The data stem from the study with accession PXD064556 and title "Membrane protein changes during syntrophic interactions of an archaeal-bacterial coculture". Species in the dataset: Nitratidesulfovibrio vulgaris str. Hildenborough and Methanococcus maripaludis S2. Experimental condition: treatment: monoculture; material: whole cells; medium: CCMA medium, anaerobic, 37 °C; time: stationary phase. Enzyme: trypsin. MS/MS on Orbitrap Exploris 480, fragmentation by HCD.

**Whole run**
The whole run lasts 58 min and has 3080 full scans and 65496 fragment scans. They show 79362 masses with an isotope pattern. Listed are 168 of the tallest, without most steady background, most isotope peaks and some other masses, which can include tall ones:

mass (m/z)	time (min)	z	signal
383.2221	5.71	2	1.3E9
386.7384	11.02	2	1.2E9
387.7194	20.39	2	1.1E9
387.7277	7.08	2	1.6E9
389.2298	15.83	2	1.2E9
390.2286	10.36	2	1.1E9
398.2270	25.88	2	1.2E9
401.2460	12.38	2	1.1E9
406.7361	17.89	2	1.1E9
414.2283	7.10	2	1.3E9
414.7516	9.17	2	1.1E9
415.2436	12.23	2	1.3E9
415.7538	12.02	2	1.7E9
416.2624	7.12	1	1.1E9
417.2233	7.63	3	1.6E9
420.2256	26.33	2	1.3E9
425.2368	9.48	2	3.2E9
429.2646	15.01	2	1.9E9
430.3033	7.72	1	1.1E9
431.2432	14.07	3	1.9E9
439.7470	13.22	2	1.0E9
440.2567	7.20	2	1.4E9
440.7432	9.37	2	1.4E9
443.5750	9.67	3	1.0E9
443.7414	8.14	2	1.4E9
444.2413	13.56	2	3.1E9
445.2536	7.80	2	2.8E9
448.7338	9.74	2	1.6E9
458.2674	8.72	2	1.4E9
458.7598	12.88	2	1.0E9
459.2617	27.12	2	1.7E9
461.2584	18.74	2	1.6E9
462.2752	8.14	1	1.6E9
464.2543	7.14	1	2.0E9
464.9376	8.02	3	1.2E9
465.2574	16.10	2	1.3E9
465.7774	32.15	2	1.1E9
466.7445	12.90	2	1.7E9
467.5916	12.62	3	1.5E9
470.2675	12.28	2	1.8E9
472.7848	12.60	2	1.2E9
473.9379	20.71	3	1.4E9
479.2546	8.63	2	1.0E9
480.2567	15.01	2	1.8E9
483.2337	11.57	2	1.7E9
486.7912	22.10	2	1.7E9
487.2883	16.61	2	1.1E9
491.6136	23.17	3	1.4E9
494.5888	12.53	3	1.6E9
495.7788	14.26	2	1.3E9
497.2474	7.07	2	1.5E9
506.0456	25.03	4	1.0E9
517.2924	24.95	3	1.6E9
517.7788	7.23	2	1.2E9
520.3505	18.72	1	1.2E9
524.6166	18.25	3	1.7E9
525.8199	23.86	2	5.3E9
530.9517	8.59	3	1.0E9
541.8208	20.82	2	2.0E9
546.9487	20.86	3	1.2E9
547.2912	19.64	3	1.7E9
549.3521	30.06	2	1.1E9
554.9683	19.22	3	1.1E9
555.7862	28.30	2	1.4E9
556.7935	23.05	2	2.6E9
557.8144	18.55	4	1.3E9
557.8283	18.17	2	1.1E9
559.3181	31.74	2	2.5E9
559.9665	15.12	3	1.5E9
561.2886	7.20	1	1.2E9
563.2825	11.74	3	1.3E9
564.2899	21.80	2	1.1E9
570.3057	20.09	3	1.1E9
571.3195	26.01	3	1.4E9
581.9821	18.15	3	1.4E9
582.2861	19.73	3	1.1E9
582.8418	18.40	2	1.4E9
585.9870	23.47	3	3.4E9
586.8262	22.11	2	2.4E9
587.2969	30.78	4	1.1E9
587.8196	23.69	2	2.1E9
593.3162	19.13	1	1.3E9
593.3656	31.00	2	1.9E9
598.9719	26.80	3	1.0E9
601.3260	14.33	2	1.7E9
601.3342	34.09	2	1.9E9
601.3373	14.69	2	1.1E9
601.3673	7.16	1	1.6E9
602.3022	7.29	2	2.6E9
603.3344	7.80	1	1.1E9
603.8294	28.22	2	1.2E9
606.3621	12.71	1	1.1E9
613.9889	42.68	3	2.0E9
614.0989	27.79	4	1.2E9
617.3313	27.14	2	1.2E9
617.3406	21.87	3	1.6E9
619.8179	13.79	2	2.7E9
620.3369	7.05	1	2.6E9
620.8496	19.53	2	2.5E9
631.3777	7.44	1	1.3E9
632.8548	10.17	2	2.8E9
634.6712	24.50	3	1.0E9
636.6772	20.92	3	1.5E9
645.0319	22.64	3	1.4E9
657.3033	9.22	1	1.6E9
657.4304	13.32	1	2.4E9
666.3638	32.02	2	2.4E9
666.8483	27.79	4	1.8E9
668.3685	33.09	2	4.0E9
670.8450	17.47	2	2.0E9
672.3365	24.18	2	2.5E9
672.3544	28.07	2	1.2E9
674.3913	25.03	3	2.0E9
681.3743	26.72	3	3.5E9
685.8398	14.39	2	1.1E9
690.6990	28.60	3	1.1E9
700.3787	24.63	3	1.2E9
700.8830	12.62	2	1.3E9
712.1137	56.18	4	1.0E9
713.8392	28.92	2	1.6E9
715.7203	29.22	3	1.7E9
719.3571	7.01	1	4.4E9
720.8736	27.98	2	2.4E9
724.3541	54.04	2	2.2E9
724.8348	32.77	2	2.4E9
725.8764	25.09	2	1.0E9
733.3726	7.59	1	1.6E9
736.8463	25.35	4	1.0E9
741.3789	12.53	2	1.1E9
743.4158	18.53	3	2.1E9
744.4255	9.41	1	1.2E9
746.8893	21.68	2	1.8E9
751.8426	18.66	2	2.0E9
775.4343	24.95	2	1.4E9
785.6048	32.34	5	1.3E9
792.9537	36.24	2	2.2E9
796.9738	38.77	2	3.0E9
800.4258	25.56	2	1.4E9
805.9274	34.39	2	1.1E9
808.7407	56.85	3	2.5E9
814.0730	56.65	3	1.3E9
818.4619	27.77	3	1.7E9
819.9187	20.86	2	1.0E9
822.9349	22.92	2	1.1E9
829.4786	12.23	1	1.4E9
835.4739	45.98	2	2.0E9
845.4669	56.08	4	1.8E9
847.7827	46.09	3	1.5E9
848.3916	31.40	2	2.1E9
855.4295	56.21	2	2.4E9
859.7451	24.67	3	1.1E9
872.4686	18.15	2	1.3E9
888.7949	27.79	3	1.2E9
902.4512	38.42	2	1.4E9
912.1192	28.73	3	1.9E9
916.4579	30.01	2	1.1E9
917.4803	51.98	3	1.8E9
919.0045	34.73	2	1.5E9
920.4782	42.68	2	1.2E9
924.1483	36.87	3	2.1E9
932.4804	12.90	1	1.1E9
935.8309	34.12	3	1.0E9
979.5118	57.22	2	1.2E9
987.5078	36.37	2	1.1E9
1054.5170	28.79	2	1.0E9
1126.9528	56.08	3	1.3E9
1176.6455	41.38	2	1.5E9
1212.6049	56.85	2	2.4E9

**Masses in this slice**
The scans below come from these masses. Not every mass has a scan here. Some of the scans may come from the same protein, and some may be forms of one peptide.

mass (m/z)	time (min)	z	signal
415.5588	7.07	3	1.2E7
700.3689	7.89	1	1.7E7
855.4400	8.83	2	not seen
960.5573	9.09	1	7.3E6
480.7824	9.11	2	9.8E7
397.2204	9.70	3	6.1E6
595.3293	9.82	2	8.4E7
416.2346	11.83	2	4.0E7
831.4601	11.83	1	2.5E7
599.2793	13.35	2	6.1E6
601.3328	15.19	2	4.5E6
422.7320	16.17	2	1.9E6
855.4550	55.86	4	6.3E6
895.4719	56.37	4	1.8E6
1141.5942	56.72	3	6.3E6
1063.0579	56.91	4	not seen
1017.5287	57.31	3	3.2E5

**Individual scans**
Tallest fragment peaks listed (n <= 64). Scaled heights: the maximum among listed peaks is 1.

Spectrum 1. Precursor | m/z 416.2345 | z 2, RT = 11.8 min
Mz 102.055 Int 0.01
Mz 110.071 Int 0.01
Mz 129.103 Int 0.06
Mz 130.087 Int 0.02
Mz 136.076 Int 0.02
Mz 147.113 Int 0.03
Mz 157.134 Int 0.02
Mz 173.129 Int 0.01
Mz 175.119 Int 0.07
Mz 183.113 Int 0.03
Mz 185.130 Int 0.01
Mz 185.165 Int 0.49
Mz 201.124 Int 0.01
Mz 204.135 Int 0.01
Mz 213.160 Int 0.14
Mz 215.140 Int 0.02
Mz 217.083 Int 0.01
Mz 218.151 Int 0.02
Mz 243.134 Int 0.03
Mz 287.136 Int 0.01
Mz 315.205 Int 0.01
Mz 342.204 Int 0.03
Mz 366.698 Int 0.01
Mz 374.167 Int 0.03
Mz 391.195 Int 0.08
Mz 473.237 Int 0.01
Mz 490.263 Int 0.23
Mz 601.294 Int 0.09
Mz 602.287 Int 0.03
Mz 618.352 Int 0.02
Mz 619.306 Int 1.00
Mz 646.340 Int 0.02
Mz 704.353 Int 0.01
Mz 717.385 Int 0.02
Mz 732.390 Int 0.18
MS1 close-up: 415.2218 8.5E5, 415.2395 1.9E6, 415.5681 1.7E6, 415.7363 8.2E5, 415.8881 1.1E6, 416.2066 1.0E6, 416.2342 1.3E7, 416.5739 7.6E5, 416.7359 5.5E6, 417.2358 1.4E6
Peptide call: VIEVSER
Conf.: 98%
Other contenders: n/a
From: Transcription factor CBF/NF-Y/archaeal histone:Histone-fold/TFIID-TAF/NF-Y domain (MMP1015, Q6LYH6)
Fragment assignments:
  102.055 immonium E
  175.119 y1
  185.165 a2
  213.160 b2
  215.140 internal-IE-CO
  217.083 internal-SE
  243.134 internal-IE
  287.136 y2-NH3
  342.204 b3
  366.698 y6++
  374.167 y3-NH3
  391.195 y3
  473.237 y4-NH3
  490.263 y4
  601.294 y5-H2O
  619.306 y5
  732.390 y6

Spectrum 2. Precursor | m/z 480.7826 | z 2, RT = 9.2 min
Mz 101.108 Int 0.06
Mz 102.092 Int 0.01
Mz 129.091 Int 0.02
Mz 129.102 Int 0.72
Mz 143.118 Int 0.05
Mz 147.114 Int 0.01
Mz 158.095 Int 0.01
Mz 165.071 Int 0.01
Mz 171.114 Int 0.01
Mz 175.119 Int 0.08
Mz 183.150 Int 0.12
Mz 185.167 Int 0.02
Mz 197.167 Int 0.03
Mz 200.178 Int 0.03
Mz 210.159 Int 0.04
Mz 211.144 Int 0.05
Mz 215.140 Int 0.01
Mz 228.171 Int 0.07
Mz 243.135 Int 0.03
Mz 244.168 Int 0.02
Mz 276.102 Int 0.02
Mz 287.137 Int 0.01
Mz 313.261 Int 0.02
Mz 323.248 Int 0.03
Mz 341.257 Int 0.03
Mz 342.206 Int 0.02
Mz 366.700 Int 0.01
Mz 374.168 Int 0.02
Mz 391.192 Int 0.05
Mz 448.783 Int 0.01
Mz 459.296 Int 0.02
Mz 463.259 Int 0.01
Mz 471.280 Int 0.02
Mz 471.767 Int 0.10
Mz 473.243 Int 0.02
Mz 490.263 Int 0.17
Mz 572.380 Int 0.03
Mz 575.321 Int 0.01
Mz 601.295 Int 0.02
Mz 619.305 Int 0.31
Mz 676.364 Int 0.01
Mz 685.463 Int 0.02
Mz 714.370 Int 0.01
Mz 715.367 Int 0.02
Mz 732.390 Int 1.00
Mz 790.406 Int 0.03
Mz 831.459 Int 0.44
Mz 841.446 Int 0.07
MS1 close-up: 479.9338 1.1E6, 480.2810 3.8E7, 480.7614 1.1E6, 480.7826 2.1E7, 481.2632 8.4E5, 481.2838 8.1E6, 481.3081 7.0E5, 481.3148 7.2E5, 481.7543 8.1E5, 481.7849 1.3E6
Peptide call: KVIEVSER via the M+1 peak
Conf.: 99%
Other contenders: n/a
From: Transcription factor CBF/NF-Y/archaeal histone:Histone-fold/TFIID-TAF/NF-Y domain (MMP1015, Q6LYH6)
Fragment assignments:
  101.108 a1
  158.095 y1-NH3
  175.119 y1
  200.178 a2
  210.159 b2-H2O
  211.144 b2-NH3
  215.140 internal-IE-CO
  228.171 b2
  243.135 internal-IE
  287.137 y2-NH3
  313.261 a3
  323.248 b3-H2O
  341.257 b3
  366.700 y6++
  374.168 y3-NH3
  391.192 y3
  471.280 precursor-H2O++
  471.767 precursor-NH3++
  490.263 y4
  601.295 y5-H2O
  619.305 y5
  715.367 y6-NH3
  732.390 y6
  831.459 y7

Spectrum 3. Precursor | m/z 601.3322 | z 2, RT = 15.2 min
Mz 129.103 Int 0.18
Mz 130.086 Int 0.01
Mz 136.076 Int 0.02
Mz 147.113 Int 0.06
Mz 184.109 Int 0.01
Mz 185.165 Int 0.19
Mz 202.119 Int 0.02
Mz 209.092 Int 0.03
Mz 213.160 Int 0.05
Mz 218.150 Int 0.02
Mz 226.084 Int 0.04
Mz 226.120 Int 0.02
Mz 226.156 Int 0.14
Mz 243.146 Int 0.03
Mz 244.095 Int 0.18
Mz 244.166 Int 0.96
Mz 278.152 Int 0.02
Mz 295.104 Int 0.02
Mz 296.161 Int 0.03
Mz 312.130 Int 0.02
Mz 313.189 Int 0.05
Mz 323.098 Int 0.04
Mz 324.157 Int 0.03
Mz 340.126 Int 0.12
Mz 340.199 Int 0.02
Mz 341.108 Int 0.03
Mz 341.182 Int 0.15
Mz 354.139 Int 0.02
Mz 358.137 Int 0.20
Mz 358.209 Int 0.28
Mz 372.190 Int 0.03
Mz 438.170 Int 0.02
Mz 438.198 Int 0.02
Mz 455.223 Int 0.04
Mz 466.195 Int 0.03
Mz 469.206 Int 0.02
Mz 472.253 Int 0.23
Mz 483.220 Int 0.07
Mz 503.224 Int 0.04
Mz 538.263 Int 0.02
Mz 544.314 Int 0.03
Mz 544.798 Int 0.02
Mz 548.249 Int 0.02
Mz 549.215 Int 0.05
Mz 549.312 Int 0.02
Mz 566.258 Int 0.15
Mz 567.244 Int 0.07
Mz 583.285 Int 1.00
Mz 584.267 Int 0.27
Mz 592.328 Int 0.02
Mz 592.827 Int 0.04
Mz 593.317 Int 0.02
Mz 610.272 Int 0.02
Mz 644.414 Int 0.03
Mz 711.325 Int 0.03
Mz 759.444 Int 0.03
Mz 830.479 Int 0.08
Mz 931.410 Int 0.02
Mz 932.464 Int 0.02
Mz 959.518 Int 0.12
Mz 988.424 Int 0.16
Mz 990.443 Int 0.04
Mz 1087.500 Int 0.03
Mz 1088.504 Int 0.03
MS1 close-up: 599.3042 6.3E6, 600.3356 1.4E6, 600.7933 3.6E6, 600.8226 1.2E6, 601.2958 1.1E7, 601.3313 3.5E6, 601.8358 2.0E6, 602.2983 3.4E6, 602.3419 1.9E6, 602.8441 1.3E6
Peptide call: NKEADLVIGSR
Conf.: 90%
Other contenders: n/a
From: Glycosyl transferase, family 2 (MMP0359, Q6M0B2)
Fragment assignments:
  226.120 b2-NH3
  243.146 b2
  372.190 b3
  544.314 y10++
  592.328 precursor-H2O++
  592.827 precursor-NH3++
  644.414 y6
  759.444 y7
  830.479 y8
  959.518 y9

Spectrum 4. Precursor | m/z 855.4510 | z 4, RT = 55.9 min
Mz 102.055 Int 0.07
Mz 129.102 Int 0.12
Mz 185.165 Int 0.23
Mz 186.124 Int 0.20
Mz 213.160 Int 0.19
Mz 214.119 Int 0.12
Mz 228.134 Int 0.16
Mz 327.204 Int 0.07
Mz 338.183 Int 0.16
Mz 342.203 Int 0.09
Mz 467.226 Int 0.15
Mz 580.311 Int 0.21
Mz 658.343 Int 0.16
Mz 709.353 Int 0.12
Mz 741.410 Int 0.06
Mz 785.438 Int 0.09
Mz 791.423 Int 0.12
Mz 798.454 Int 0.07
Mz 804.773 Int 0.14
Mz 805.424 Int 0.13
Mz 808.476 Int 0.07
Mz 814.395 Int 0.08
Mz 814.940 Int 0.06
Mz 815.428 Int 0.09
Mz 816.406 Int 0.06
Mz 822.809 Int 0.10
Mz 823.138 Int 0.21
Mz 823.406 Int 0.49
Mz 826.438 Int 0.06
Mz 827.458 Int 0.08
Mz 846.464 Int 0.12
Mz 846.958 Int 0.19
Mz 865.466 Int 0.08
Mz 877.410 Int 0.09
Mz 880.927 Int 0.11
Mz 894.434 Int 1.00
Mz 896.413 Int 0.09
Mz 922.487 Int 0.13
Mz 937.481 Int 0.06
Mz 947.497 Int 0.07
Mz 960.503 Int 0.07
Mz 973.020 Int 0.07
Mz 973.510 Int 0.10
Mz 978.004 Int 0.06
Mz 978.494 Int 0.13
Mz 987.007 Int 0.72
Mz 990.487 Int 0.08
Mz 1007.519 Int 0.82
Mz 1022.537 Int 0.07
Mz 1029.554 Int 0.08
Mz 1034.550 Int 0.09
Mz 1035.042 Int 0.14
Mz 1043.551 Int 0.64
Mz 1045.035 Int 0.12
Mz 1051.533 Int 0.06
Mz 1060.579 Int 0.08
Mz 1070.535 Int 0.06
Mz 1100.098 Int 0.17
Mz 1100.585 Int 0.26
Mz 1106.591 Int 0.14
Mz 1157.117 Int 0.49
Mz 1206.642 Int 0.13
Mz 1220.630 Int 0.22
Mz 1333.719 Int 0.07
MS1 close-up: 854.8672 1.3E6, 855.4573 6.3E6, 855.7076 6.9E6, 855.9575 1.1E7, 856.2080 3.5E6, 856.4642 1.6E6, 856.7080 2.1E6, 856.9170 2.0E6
Peptide call: VIEVSERTEKVNMLTNEILNVIANELERY
Conf.: 90%
Other contenders: n/a
From: Transcription factor CBF/NF-Y/archaeal histone:Histone-fold/TFIID-TAF/NF-Y domain (MMP1015, Q6LYH6)
Fragment assignments:
  102.055 immonium E
  185.165 a2
  186.124 internal-VN-CO
  213.160 b2
  214.119 internal-VN
  228.134 internal-LN
  327.204 internal-LNV
  338.183 y2
  342.203 b3
  467.226 y3
  580.311 y4
  658.343 b17+++
  709.353 y5
  804.773 b21+++
  814.940 b14++
  823.406 y6
  865.466 b15++
  877.410 y7-NH3
  894.434 y7
  922.487 b16++
  978.004 b17-H2O++
  978.494 b17-NH3++
  987.007 b17++
  990.487 y8-NH3
  1007.519 y8
  1034.550 b18-H2O++
  1035.042 b18-NH3++
  1043.551 b9
  1100.098 b19++
  1106.591 y9
  1157.117 b20++
  1206.642 b21++
  1220.630 y10
  1333.719 y11

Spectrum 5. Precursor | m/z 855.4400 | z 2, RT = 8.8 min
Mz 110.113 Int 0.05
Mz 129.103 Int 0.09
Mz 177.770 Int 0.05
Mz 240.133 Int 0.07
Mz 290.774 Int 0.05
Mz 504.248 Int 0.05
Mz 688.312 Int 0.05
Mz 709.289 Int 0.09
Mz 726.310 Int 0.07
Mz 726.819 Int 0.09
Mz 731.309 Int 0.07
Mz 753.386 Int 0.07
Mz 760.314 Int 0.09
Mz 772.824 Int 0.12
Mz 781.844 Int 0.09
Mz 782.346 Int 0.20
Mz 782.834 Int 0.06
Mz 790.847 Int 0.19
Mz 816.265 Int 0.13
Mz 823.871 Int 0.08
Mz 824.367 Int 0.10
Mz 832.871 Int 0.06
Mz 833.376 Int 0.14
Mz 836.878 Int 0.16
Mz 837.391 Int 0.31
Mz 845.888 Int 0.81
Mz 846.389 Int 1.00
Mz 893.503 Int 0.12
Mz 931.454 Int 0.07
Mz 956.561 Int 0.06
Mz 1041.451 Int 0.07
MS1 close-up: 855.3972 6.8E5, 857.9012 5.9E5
Peptide call: unassigned

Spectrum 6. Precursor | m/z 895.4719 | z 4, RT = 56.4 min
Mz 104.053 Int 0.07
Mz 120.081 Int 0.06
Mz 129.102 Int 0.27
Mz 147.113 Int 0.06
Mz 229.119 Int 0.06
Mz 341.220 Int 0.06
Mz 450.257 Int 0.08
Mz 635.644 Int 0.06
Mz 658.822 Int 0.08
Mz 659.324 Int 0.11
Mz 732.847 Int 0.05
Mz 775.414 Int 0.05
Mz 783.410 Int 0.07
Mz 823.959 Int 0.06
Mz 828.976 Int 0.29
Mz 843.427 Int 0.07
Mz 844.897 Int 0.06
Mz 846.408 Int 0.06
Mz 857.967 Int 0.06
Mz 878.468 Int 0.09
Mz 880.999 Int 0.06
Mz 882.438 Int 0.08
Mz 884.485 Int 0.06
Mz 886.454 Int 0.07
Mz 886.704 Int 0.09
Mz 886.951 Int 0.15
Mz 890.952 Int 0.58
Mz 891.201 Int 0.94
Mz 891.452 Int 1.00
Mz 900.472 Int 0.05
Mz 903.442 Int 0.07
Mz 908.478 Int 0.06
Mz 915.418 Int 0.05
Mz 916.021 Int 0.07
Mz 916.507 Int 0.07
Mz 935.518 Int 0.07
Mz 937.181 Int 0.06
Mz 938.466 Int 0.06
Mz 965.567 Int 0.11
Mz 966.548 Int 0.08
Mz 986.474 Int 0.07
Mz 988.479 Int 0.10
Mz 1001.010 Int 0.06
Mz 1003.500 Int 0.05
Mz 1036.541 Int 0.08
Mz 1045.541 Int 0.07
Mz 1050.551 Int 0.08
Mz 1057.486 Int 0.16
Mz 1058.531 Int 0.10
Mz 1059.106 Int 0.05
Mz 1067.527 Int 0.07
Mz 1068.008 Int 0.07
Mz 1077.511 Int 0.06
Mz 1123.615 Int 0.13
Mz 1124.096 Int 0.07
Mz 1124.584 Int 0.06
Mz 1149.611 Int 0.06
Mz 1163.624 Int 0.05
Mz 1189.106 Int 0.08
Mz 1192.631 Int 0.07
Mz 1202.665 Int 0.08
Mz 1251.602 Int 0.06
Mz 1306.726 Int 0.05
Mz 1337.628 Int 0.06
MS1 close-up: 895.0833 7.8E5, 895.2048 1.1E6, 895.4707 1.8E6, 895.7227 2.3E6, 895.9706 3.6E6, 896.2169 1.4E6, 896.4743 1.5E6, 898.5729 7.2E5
Peptide call: RIMKENTDMNVSAESVVALVEILQEMVVTTTK
Conf.: 90%
Other contenders: n/a
From: Transcription factor CBF/NF-Y/archaeal histone:Histone-fold/TFIID-TAF/NF-Y domain (MMP1015, Q6LYH6)
Fragment assignments:
  104.053 immonium M
  129.102 y1-H2O
  147.113 y1
  229.119 internal-VE
  450.257 y4
  635.644 b17+++
  659.324 b18+++
  828.976 y15-H2O++
  844.897 b15-H2O++
  890.952 precursor-H2O++++
  891.201 precursor-NH3++++
  891.452 y8-NH3
  903.442 b16++
  908.478 y8
  988.479 b8
  1036.541 y9
  1124.096 y21++
  1149.611 y10

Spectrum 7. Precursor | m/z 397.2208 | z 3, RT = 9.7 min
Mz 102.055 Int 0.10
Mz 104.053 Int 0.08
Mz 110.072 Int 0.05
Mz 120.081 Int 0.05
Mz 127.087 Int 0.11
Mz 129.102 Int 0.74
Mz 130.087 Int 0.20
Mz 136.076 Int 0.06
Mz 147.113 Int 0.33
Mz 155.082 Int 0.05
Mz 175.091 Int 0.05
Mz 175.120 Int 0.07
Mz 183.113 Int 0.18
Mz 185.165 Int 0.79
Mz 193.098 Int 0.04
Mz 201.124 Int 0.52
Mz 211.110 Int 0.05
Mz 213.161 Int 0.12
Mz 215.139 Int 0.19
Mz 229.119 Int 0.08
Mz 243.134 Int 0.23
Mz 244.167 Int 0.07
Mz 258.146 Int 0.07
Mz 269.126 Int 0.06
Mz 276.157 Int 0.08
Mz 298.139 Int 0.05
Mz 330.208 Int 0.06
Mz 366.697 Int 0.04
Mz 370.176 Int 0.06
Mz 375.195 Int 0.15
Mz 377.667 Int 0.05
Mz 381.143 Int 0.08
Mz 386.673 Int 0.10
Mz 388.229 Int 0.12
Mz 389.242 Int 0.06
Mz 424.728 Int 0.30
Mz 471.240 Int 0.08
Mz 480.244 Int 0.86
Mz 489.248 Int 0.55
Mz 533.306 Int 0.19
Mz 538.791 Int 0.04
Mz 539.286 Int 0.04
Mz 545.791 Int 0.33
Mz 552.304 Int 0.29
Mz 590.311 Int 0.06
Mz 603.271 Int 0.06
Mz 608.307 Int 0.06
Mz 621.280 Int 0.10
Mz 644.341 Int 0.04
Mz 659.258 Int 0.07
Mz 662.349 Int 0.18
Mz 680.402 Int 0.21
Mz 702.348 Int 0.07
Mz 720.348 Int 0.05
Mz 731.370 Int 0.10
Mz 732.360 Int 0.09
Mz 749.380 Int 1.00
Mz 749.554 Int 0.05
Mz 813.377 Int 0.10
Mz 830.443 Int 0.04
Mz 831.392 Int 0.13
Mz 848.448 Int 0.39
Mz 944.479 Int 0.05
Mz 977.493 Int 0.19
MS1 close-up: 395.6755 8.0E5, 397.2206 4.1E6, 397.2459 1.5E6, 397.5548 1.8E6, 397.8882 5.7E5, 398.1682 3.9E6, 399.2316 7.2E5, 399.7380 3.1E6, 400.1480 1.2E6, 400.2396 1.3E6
Relative to scan 1, this peptide measures about 358.19 Da heavier. The peaks in common include scan 1's b2. Shifted by that mass, divided by the ion's charge: that scan's y1 to 533.306 (y4 here), y3 to 749.380 (y6 here), y4 to 848.448 (y7 here), y5 to 977.493 (y8 here), y6++ to 545.791 (y9++ here).
Peptide call: VIEVSERTEK
Conf.: 99%
Other contenders: n/a
From: Transcription factor CBF/NF-Y/archaeal histone:Histone-fold/TFIID-TAF/NF-Y domain (MMP1015, Q6LYH6)
Fragment assignments:
  102.055 immonium E
  129.102 y1-H2O
  130.087 y1-NH3
  147.113 y1
  185.165 a2
  201.124 internal-EV-CO
  211.110 internal-EV-H2O
  213.161 b2
  215.139 internal-IE-CO
  229.119 internal-EV
  243.134 internal-IE
  258.146 y2-H2O
  276.157 y2
  375.195 y6++
  424.728 y7++
  480.244 y8-H2O++
  489.248 y8++
  533.306 y4
  545.791 y9++
  644.341 y5-H2O
  662.349 y5
  731.370 y6-H2O
  732.360 y6-NH3
  749.380 y6
  830.443 y7-H2O
  848.448 y7
  977.493 y8

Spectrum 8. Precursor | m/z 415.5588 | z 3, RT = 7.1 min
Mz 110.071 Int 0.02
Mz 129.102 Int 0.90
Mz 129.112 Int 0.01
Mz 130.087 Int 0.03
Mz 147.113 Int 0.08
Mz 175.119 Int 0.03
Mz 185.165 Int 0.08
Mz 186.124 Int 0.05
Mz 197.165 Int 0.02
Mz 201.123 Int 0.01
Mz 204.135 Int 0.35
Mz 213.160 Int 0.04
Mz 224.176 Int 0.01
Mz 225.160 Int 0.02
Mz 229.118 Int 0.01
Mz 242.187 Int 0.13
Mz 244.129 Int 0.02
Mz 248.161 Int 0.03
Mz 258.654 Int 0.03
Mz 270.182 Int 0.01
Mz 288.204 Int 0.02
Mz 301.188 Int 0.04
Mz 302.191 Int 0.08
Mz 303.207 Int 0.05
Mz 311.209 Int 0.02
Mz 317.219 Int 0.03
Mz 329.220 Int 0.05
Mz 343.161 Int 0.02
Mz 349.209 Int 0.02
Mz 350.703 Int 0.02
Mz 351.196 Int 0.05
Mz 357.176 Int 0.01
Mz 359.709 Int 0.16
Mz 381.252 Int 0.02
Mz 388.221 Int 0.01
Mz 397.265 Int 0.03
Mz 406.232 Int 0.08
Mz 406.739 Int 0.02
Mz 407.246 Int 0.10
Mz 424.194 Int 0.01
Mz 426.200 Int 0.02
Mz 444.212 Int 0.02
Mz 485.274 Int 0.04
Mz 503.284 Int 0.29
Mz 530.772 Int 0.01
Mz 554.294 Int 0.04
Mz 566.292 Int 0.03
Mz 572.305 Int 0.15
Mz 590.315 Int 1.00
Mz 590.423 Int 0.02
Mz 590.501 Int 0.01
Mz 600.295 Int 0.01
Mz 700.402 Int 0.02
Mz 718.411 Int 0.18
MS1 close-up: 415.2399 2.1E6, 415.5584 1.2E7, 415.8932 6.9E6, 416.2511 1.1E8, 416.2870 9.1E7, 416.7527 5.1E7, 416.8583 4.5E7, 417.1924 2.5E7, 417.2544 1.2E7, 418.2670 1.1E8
Peptide call: IAEENAAKDKR
Conf.: 40%
Other contenders: n/a
From: Transcription factor CBF/NF-Y/archaeal histone:Histone-fold/TFIID-TAF/NF-Y domain (MMP1015, Q6LYH6), if the peptide is right
Fragment assignments:
  129.112 immonium R
  175.119 y1
  530.772 y9++
  566.292 y10++

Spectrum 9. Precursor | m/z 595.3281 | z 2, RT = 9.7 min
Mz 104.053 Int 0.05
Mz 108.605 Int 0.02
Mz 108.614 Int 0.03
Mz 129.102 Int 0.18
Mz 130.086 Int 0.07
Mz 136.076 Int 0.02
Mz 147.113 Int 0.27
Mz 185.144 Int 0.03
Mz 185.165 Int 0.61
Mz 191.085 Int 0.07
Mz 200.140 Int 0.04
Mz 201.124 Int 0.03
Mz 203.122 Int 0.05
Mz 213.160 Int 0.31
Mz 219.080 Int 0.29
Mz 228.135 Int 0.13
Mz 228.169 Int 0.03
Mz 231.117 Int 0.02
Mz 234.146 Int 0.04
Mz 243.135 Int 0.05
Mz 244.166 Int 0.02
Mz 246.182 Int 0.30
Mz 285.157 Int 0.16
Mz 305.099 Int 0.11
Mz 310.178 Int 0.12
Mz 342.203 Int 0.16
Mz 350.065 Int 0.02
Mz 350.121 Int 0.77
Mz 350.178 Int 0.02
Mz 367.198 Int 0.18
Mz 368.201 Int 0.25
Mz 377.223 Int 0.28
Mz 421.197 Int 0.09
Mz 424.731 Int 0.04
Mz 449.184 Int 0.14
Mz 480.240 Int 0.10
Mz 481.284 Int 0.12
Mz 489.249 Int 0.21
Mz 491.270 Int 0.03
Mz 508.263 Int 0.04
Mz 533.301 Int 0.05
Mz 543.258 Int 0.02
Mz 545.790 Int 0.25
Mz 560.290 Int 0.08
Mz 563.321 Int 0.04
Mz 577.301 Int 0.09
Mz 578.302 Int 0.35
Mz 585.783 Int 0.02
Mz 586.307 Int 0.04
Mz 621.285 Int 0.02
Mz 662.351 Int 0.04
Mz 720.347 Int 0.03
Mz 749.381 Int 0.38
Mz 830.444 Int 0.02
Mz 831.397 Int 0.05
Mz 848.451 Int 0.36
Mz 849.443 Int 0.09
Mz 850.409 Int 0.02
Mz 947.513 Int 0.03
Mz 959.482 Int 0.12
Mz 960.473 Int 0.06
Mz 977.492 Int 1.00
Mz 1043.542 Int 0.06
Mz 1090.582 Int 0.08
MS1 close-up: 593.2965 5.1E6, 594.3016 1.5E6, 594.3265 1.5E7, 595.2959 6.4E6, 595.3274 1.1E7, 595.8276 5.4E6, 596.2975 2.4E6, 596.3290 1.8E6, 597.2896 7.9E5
The same neutral mass as scan 7, at another charge and at about the same time. The peaks in common include scan 7's y4, y5, y6, y7, y7++, y8, y8++ and y9++.
Peptide call: VIEVSERTEK
Conf.: 99%
Other contenders: n/a
From: Transcription factor CBF/NF-Y/archaeal histone:Histone-fold/TFIID-TAF/NF-Y domain (MMP1015, Q6LYH6)
Fragment assignments:
  129.102 y1-H2O
  130.086 y1-NH3
  147.113 y1
  185.165 a2
  213.160 b2
  243.135 internal-IE
  342.203 b3
  424.731 y7++
  480.240 y8-H2O++
  489.249 y8++
  533.301 y4
  545.790 y9++
  662.351 y5
  749.381 y6
  830.444 y7-H2O
  848.451 y7
  959.482 y8-H2O
  960.473 y8-NH3
  977.492 y8
  1043.542 b9
  1090.582 y9

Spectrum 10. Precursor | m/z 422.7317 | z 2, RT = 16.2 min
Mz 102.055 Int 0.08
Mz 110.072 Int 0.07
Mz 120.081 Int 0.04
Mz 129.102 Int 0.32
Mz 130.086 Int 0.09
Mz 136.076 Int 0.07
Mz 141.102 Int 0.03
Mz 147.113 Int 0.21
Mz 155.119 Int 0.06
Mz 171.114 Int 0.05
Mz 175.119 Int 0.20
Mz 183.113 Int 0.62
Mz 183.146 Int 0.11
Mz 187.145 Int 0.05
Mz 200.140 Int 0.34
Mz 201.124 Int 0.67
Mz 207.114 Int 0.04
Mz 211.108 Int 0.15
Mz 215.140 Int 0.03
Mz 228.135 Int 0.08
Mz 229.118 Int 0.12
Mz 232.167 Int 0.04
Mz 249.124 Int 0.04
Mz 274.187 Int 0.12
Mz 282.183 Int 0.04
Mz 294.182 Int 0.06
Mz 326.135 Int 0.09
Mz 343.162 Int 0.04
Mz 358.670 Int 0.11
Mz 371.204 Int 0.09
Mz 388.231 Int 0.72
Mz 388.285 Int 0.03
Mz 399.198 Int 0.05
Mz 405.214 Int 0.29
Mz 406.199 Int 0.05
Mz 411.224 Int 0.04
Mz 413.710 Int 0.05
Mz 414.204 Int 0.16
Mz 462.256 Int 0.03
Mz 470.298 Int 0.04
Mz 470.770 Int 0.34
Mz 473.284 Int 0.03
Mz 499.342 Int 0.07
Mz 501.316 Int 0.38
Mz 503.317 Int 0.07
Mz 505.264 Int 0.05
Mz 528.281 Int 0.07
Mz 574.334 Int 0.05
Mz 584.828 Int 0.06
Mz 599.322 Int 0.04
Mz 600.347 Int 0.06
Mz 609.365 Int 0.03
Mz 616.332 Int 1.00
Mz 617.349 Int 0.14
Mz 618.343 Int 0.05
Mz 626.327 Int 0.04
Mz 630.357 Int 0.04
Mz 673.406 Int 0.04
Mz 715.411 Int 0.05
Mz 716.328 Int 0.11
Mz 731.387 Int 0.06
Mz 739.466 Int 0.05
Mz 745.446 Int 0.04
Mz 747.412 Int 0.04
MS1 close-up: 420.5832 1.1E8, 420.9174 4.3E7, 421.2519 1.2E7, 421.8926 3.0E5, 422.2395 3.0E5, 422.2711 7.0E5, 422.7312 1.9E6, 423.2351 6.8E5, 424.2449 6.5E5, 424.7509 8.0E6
Peptide call: EVDINVR
Conf.: 95%
Other contenders: n/a
From: Glycosyl transferase, family 2 (MMP0359, Q6M0B2)
Fragment assignments:
  102.055 a1
  175.119 y1
  200.140 internal-IN-CO
  201.124 a2
  211.108 b2-H2O
  228.135 internal-IN
  229.118 b2
  274.187 y2
  326.135 b3-H2O
  343.162 internal-DIN
  371.204 y3-NH3
  388.231 y3
  501.316 y4
  599.322 y5-NH3
  715.411 y6

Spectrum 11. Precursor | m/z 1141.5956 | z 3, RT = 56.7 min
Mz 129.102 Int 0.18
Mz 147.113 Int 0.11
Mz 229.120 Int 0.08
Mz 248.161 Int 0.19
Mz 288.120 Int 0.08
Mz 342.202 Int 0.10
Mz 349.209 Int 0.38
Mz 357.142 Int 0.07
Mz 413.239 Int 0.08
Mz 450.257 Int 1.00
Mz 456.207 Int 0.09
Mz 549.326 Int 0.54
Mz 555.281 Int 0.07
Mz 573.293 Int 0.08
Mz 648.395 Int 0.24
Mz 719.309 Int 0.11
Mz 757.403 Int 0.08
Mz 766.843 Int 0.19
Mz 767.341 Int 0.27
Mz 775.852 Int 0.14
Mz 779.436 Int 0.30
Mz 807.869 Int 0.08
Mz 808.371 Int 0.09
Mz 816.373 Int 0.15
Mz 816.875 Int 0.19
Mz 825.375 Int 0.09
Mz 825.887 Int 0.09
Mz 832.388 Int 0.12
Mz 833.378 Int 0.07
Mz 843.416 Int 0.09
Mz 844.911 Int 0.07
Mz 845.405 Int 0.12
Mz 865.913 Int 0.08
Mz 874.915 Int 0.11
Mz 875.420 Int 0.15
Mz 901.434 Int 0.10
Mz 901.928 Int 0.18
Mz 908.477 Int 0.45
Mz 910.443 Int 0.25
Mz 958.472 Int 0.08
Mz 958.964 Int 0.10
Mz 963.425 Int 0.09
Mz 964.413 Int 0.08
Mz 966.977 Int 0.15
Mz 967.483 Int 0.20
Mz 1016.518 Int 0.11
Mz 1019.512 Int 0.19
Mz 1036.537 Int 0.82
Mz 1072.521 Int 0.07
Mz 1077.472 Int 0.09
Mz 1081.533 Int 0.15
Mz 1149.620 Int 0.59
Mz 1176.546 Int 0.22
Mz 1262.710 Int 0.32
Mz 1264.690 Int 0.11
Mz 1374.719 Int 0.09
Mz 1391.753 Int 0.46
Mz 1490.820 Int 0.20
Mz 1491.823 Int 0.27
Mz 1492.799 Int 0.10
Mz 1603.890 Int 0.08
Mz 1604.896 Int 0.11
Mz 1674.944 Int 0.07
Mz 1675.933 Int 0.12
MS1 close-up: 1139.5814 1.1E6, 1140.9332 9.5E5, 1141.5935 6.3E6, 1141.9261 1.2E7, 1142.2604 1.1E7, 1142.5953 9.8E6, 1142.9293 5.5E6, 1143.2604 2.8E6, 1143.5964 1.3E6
Relative to scan 6, this peptide measures about 156.09 Da lighter. Recurring here: scan 6's y1, y4, y8, y9 and y10. Shifted by that mass, divided by the ion's charge: that scan's b8 to 832.388 (b7 here), b16++ to 825.375 (b15++ here).
Peptide call: IMKENTDMNVSAESVVALVEILQEMVVTTTK
Conf.: 99%
Other contenders: n/a
From: Transcription factor CBF/NF-Y/archaeal histone:Histone-fold/TFIID-TAF/NF-Y domain (MMP1015, Q6LYH6)
Fragment assignments:
  129.102 y1-H2O
  147.113 y1
  229.120 internal-VE
  248.161 y2
  288.120 internal-SAE
  342.202 internal-LVE
  349.209 y3
  413.239 internal-ALVE
  450.257 y4
  549.326 y5
  648.395 y6
  766.843 b14-H2O++
  767.341 b14-NH3++
  775.852 b14++
  779.436 y7
  816.373 b15-H2O++
  816.875 b15-NH3++
  825.375 b15++
  832.388 b7
  865.913 b16-H2O++
  874.915 b16++
  875.420 b16++ isotope
  901.434 b17-H2O++
  901.928 b17-NH3++
  908.477 y8
  910.443 b17++
  958.472 b18-NH3++
  963.425 b8
  966.977 b18++
  967.483 b18++ isotope
  1016.518 b19++
  1019.512 y9-NH3
  1036.537 y9
  1072.521 b20-NH3++
  1077.472 b9
  1149.620 y10
  1176.546 b10
  1262.710 y11
  1374.719 y12-NH3
  1391.753 y12
  1490.820 y13
  1491.823 y13 isotope
  1603.890 y14
  1604.896 y14 isotope
  1674.944 y15

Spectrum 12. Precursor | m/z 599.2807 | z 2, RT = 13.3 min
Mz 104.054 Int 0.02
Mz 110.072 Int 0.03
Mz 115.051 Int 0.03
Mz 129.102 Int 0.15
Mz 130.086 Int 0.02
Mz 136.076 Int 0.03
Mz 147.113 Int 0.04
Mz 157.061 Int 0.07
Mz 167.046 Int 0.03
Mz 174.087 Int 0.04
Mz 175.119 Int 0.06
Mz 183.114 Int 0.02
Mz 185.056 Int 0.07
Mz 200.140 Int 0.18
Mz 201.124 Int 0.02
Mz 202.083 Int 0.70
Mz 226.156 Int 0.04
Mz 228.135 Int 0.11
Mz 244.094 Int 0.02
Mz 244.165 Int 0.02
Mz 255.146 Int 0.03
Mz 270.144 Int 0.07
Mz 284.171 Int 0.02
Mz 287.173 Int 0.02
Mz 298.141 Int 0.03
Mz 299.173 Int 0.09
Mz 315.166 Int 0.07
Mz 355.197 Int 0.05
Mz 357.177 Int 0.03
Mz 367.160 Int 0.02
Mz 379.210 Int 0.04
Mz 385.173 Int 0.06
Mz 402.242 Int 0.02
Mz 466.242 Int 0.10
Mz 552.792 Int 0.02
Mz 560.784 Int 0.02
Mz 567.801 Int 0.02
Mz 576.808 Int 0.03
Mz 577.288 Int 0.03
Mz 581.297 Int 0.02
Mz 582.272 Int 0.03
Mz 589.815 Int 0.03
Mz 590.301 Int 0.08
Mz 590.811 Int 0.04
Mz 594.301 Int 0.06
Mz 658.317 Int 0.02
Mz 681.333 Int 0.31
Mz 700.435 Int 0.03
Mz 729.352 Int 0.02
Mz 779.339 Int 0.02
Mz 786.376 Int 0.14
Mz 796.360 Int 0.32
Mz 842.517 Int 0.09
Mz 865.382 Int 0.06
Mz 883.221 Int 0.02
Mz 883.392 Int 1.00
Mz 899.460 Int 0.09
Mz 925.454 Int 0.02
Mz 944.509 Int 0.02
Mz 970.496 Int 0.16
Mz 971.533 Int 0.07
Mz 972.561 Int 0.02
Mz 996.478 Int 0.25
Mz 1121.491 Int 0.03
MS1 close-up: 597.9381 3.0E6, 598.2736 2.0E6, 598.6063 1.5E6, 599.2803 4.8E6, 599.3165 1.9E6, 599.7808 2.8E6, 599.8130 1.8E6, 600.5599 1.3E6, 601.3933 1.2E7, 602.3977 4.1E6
Peptide call: SNISDSQSGFR
Conf.: 99%
Other contenders: n/a
From: Glycosyl transferase, family 2 (MMP0359, Q6M0B2)
Fragment assignments:
  174.087 a2
  175.119 y1
  183.114 internal-IS-H2O
  185.056 b2-NH3
  201.124 internal-IS
  202.083 b2
  287.173 a3
  298.141 b3-NH3
  315.166 b3
  379.210 y3
  385.173 b4-NH3
  466.242 y4
  594.301 y5
  681.333 y6
  779.339 y7-NH3
  796.360 y7
  865.382 y8-H2O
  883.392 y8
  996.478 y9
Looks chimeric with: NIALGASESAHK (2+), giving y1 147.113, b2 228.135, y2 284.171, b3 299.173, y6 658.317, y7 729.352, y8 786.376, y9 899.460, y10 970.496

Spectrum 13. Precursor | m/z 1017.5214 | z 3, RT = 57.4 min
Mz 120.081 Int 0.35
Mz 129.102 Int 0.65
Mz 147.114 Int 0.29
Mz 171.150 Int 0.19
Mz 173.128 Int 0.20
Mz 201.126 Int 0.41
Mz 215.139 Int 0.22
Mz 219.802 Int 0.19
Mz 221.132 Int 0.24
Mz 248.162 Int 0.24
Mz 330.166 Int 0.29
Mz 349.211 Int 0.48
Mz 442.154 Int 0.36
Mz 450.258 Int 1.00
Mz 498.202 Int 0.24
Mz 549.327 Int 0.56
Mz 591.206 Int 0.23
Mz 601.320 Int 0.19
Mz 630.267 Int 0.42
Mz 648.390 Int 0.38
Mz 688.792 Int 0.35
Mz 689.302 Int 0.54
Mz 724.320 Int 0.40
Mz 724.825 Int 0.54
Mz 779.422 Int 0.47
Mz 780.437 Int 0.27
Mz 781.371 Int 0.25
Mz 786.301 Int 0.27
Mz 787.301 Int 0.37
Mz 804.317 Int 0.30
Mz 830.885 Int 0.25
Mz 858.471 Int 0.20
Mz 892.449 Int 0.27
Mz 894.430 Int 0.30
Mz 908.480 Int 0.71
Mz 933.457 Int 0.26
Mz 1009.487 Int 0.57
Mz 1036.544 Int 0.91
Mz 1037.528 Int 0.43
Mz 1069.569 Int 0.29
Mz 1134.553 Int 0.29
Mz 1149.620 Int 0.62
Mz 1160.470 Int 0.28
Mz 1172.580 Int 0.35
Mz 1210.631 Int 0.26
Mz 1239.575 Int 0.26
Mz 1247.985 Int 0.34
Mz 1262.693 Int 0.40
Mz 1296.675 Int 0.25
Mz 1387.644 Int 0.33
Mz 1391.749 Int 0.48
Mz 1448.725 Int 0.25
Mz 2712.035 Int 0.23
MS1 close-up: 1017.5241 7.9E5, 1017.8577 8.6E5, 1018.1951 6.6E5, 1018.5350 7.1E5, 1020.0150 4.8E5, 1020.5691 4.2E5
Relative to scan 11, this peptide measures about 372.22 Da lighter. The peaks in common include scan 11's y5, y6, y7, y8, y9, y10, y11 and y12. Moved by the same mass: scan 11's b8 to 591.206 (b5 here), b10 to 804.317 (b7 here).
Peptide call: ENTDMNVSAESVVALVEILQEMVVTTTK
Conf.: 99%
Other contenders: n/a
From: Transcription factor CBF/NF-Y/archaeal histone:Histone-fold/TFIID-TAF/NF-Y domain (MMP1015, Q6LYH6)
Fragment assignments:
  129.102 y1-H2O
  147.114 y1
  173.128 internal-VT-CO
  201.126 internal-VT
  248.162 y2
  349.211 y3
  442.154 b4-H2O
  450.258 y4
  549.327 y5
  591.206 b5
  648.390 y6
  779.422 y7
  786.301 b7-H2O
  787.301 b7-NH3
  804.317 b7
  908.480 y8
  1036.544 y9
  1149.620 y10
  1160.470 b11-H2O
  1262.693 y11
  1391.749 y12

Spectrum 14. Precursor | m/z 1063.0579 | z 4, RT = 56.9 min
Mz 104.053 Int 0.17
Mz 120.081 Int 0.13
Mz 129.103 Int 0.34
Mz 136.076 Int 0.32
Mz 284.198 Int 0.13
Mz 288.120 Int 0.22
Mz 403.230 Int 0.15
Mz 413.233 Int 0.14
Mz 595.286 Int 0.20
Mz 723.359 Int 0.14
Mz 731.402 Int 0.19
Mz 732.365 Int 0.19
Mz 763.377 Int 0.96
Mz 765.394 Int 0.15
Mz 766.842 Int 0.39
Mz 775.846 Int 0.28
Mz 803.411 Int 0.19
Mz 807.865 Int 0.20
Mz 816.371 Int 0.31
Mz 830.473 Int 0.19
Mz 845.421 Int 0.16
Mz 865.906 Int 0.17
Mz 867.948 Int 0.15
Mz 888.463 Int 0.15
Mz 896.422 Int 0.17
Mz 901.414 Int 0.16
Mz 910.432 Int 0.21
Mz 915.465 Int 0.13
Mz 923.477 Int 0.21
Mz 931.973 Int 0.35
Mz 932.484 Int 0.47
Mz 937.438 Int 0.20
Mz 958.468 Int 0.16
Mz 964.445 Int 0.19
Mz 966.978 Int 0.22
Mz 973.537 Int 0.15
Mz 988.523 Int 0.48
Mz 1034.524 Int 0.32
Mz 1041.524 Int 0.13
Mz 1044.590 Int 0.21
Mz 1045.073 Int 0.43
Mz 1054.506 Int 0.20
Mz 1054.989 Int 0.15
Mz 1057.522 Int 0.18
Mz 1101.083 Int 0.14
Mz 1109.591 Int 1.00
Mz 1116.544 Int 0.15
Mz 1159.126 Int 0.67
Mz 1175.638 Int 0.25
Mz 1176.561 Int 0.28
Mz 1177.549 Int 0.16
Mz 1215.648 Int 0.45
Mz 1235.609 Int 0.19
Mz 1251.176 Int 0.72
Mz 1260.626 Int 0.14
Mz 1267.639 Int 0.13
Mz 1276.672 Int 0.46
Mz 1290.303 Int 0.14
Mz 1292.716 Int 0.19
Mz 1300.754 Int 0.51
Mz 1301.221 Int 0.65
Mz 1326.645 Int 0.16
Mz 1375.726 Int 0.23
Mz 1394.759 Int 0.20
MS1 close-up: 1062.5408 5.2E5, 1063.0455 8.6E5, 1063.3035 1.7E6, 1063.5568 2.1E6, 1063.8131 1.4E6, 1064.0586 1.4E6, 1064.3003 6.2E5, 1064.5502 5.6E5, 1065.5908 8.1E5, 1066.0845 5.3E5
Against scan 11, this peptide measures about 826.44 Da heavier. Shared peaks include scan 11's b10, b14++, b17++ and b18++. Shifted by that mass: that scan's y1 to 973.537 (y9 here), y3 to 1175.638 (y11 here), y4 to 1276.672 (y12 here).
Peptide call: IMKENTDMNVSAESVVALVEILQEMVVTTTKIAEENAAK
Conf.: 90%
Other contenders: n/a
From: Transcription factor CBF/NF-Y/archaeal histone:Histone-fold/TFIID-TAF/NF-Y domain (MMP1015, Q6LYH6)
Fragment assignments:
  104.053 immonium M
  129.103 y1-H2O
  284.198 internal-VAL
  288.120 internal-SAE
  403.230 y4
  732.365 y7
  766.842 b14-H2O++
  775.846 b14++
  816.371 b15-H2O++
  845.421 y8
  865.906 b16-H2O++
  867.948 y16++
  901.414 b17-H2O++
  910.432 b17++
  923.477 y17-NH3++
  931.973 y17++
  958.468 b18-NH3++
  966.978 b18++
  973.537 y9
  988.523 y18++
  1045.073 y19++
  1101.083 y20-NH3++
  1109.591 y20++
  1159.126 y21++
  1175.638 y11
  1176.561 b10
  1215.648 y22++
  1251.176 y23++
  1276.672 y12
  1375.726 y13

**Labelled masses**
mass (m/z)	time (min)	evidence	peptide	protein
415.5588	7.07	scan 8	IAEENAAKDKR (only a guess)	Transcription factor CBF/NF-Y/archaeal histone:Histone-fold/TFIID-TAF/NF-Y domain (Q6LYH6), if the peptide is right
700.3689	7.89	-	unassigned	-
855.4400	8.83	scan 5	unassigned	-
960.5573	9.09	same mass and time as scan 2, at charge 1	KVIEVSER via the M+1 peak	Transcription factor CBF/NF-Y/archaeal histone:Histone-fold/TFIID-TAF/NF-Y domain (Q6LYH6)
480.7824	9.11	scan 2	KVIEVSER via the M+1 peak	Transcription factor CBF/NF-Y/archaeal histone:Histone-fold/TFIID-TAF/NF-Y domain (Q6LYH6)
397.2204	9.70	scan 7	VIEVSERTEK	Transcription factor CBF/NF-Y/archaeal histone:Histone-fold/TFIID-TAF/NF-Y domain (Q6LYH6)
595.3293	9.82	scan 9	VIEVSERTEK	Transcription factor CBF/NF-Y/archaeal histone:Histone-fold/TFIID-TAF/NF-Y domain (Q6LYH6)
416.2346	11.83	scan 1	VIEVSER	Transcription factor CBF/NF-Y/archaeal histone:Histone-fold/TFIID-TAF/NF-Y domain (Q6LYH6)
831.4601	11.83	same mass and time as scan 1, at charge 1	VIEVSER	Transcription factor CBF/NF-Y/archaeal histone:Histone-fold/TFIID-TAF/NF-Y domain (Q6LYH6)
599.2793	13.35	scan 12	SNISDSQSGFR	Glycosyl transferase, family 2 (Q6M0B2)
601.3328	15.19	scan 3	NKEADLVIGSR	Glycosyl transferase, family 2 (Q6M0B2)
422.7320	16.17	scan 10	EVDINVR	Glycosyl transferase, family 2 (Q6M0B2)
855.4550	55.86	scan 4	VIEVSERTEKVNMLTNEILNVIANELERY	Transcription factor CBF/NF-Y/archaeal histone:Histone-fold/TFIID-TAF/NF-Y domain (Q6LYH6)
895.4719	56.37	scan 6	RIMKENTDMNVSAESVVALVEILQEMVVTTTK	Transcription factor CBF/NF-Y/archaeal histone:Histone-fold/TFIID-TAF/NF-Y domain (Q6LYH6)
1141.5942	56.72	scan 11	IMKENTDMNVSAESVVALVEILQEMVVTTTK	Transcription factor CBF/NF-Y/archaeal histone:Histone-fold/TFIID-TAF/NF-Y domain (Q6LYH6)
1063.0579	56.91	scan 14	IMKENTDMNVSAESVVALVEILQEMVVTTTKIAEENAAK	Transcription factor CBF/NF-Y/archaeal histone:Histone-fold/TFIID-TAF/NF-Y domain (Q6LYH6)
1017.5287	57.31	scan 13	ENTDMNVSAESVVALVEILQEMVVTTTK	Transcription factor CBF/NF-Y/archaeal histone:Histone-fold/TFIID-TAF/NF-Y domain (Q6LYH6)

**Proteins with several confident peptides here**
- Scans 1, 2, 4, 6, 7, 9, 11, 13 and 14: 8 peptides of Transcription factor CBF/NF-Y/archaeal histone:Histone-fold/TFIID-TAF/NF-Y domain (MMP1015, Q6LYH6). These scans cover residues 22-61 and 83-112 of its 112 residues. Scan 8 may belong here too.
- Scans 3, 10 and 12: 3 peptides of Glycosyl transferase, family 2 (MMP0359, Q6M0B2). These scans cover residues 101-111, 141-151 and 188-194 of its 225 residues.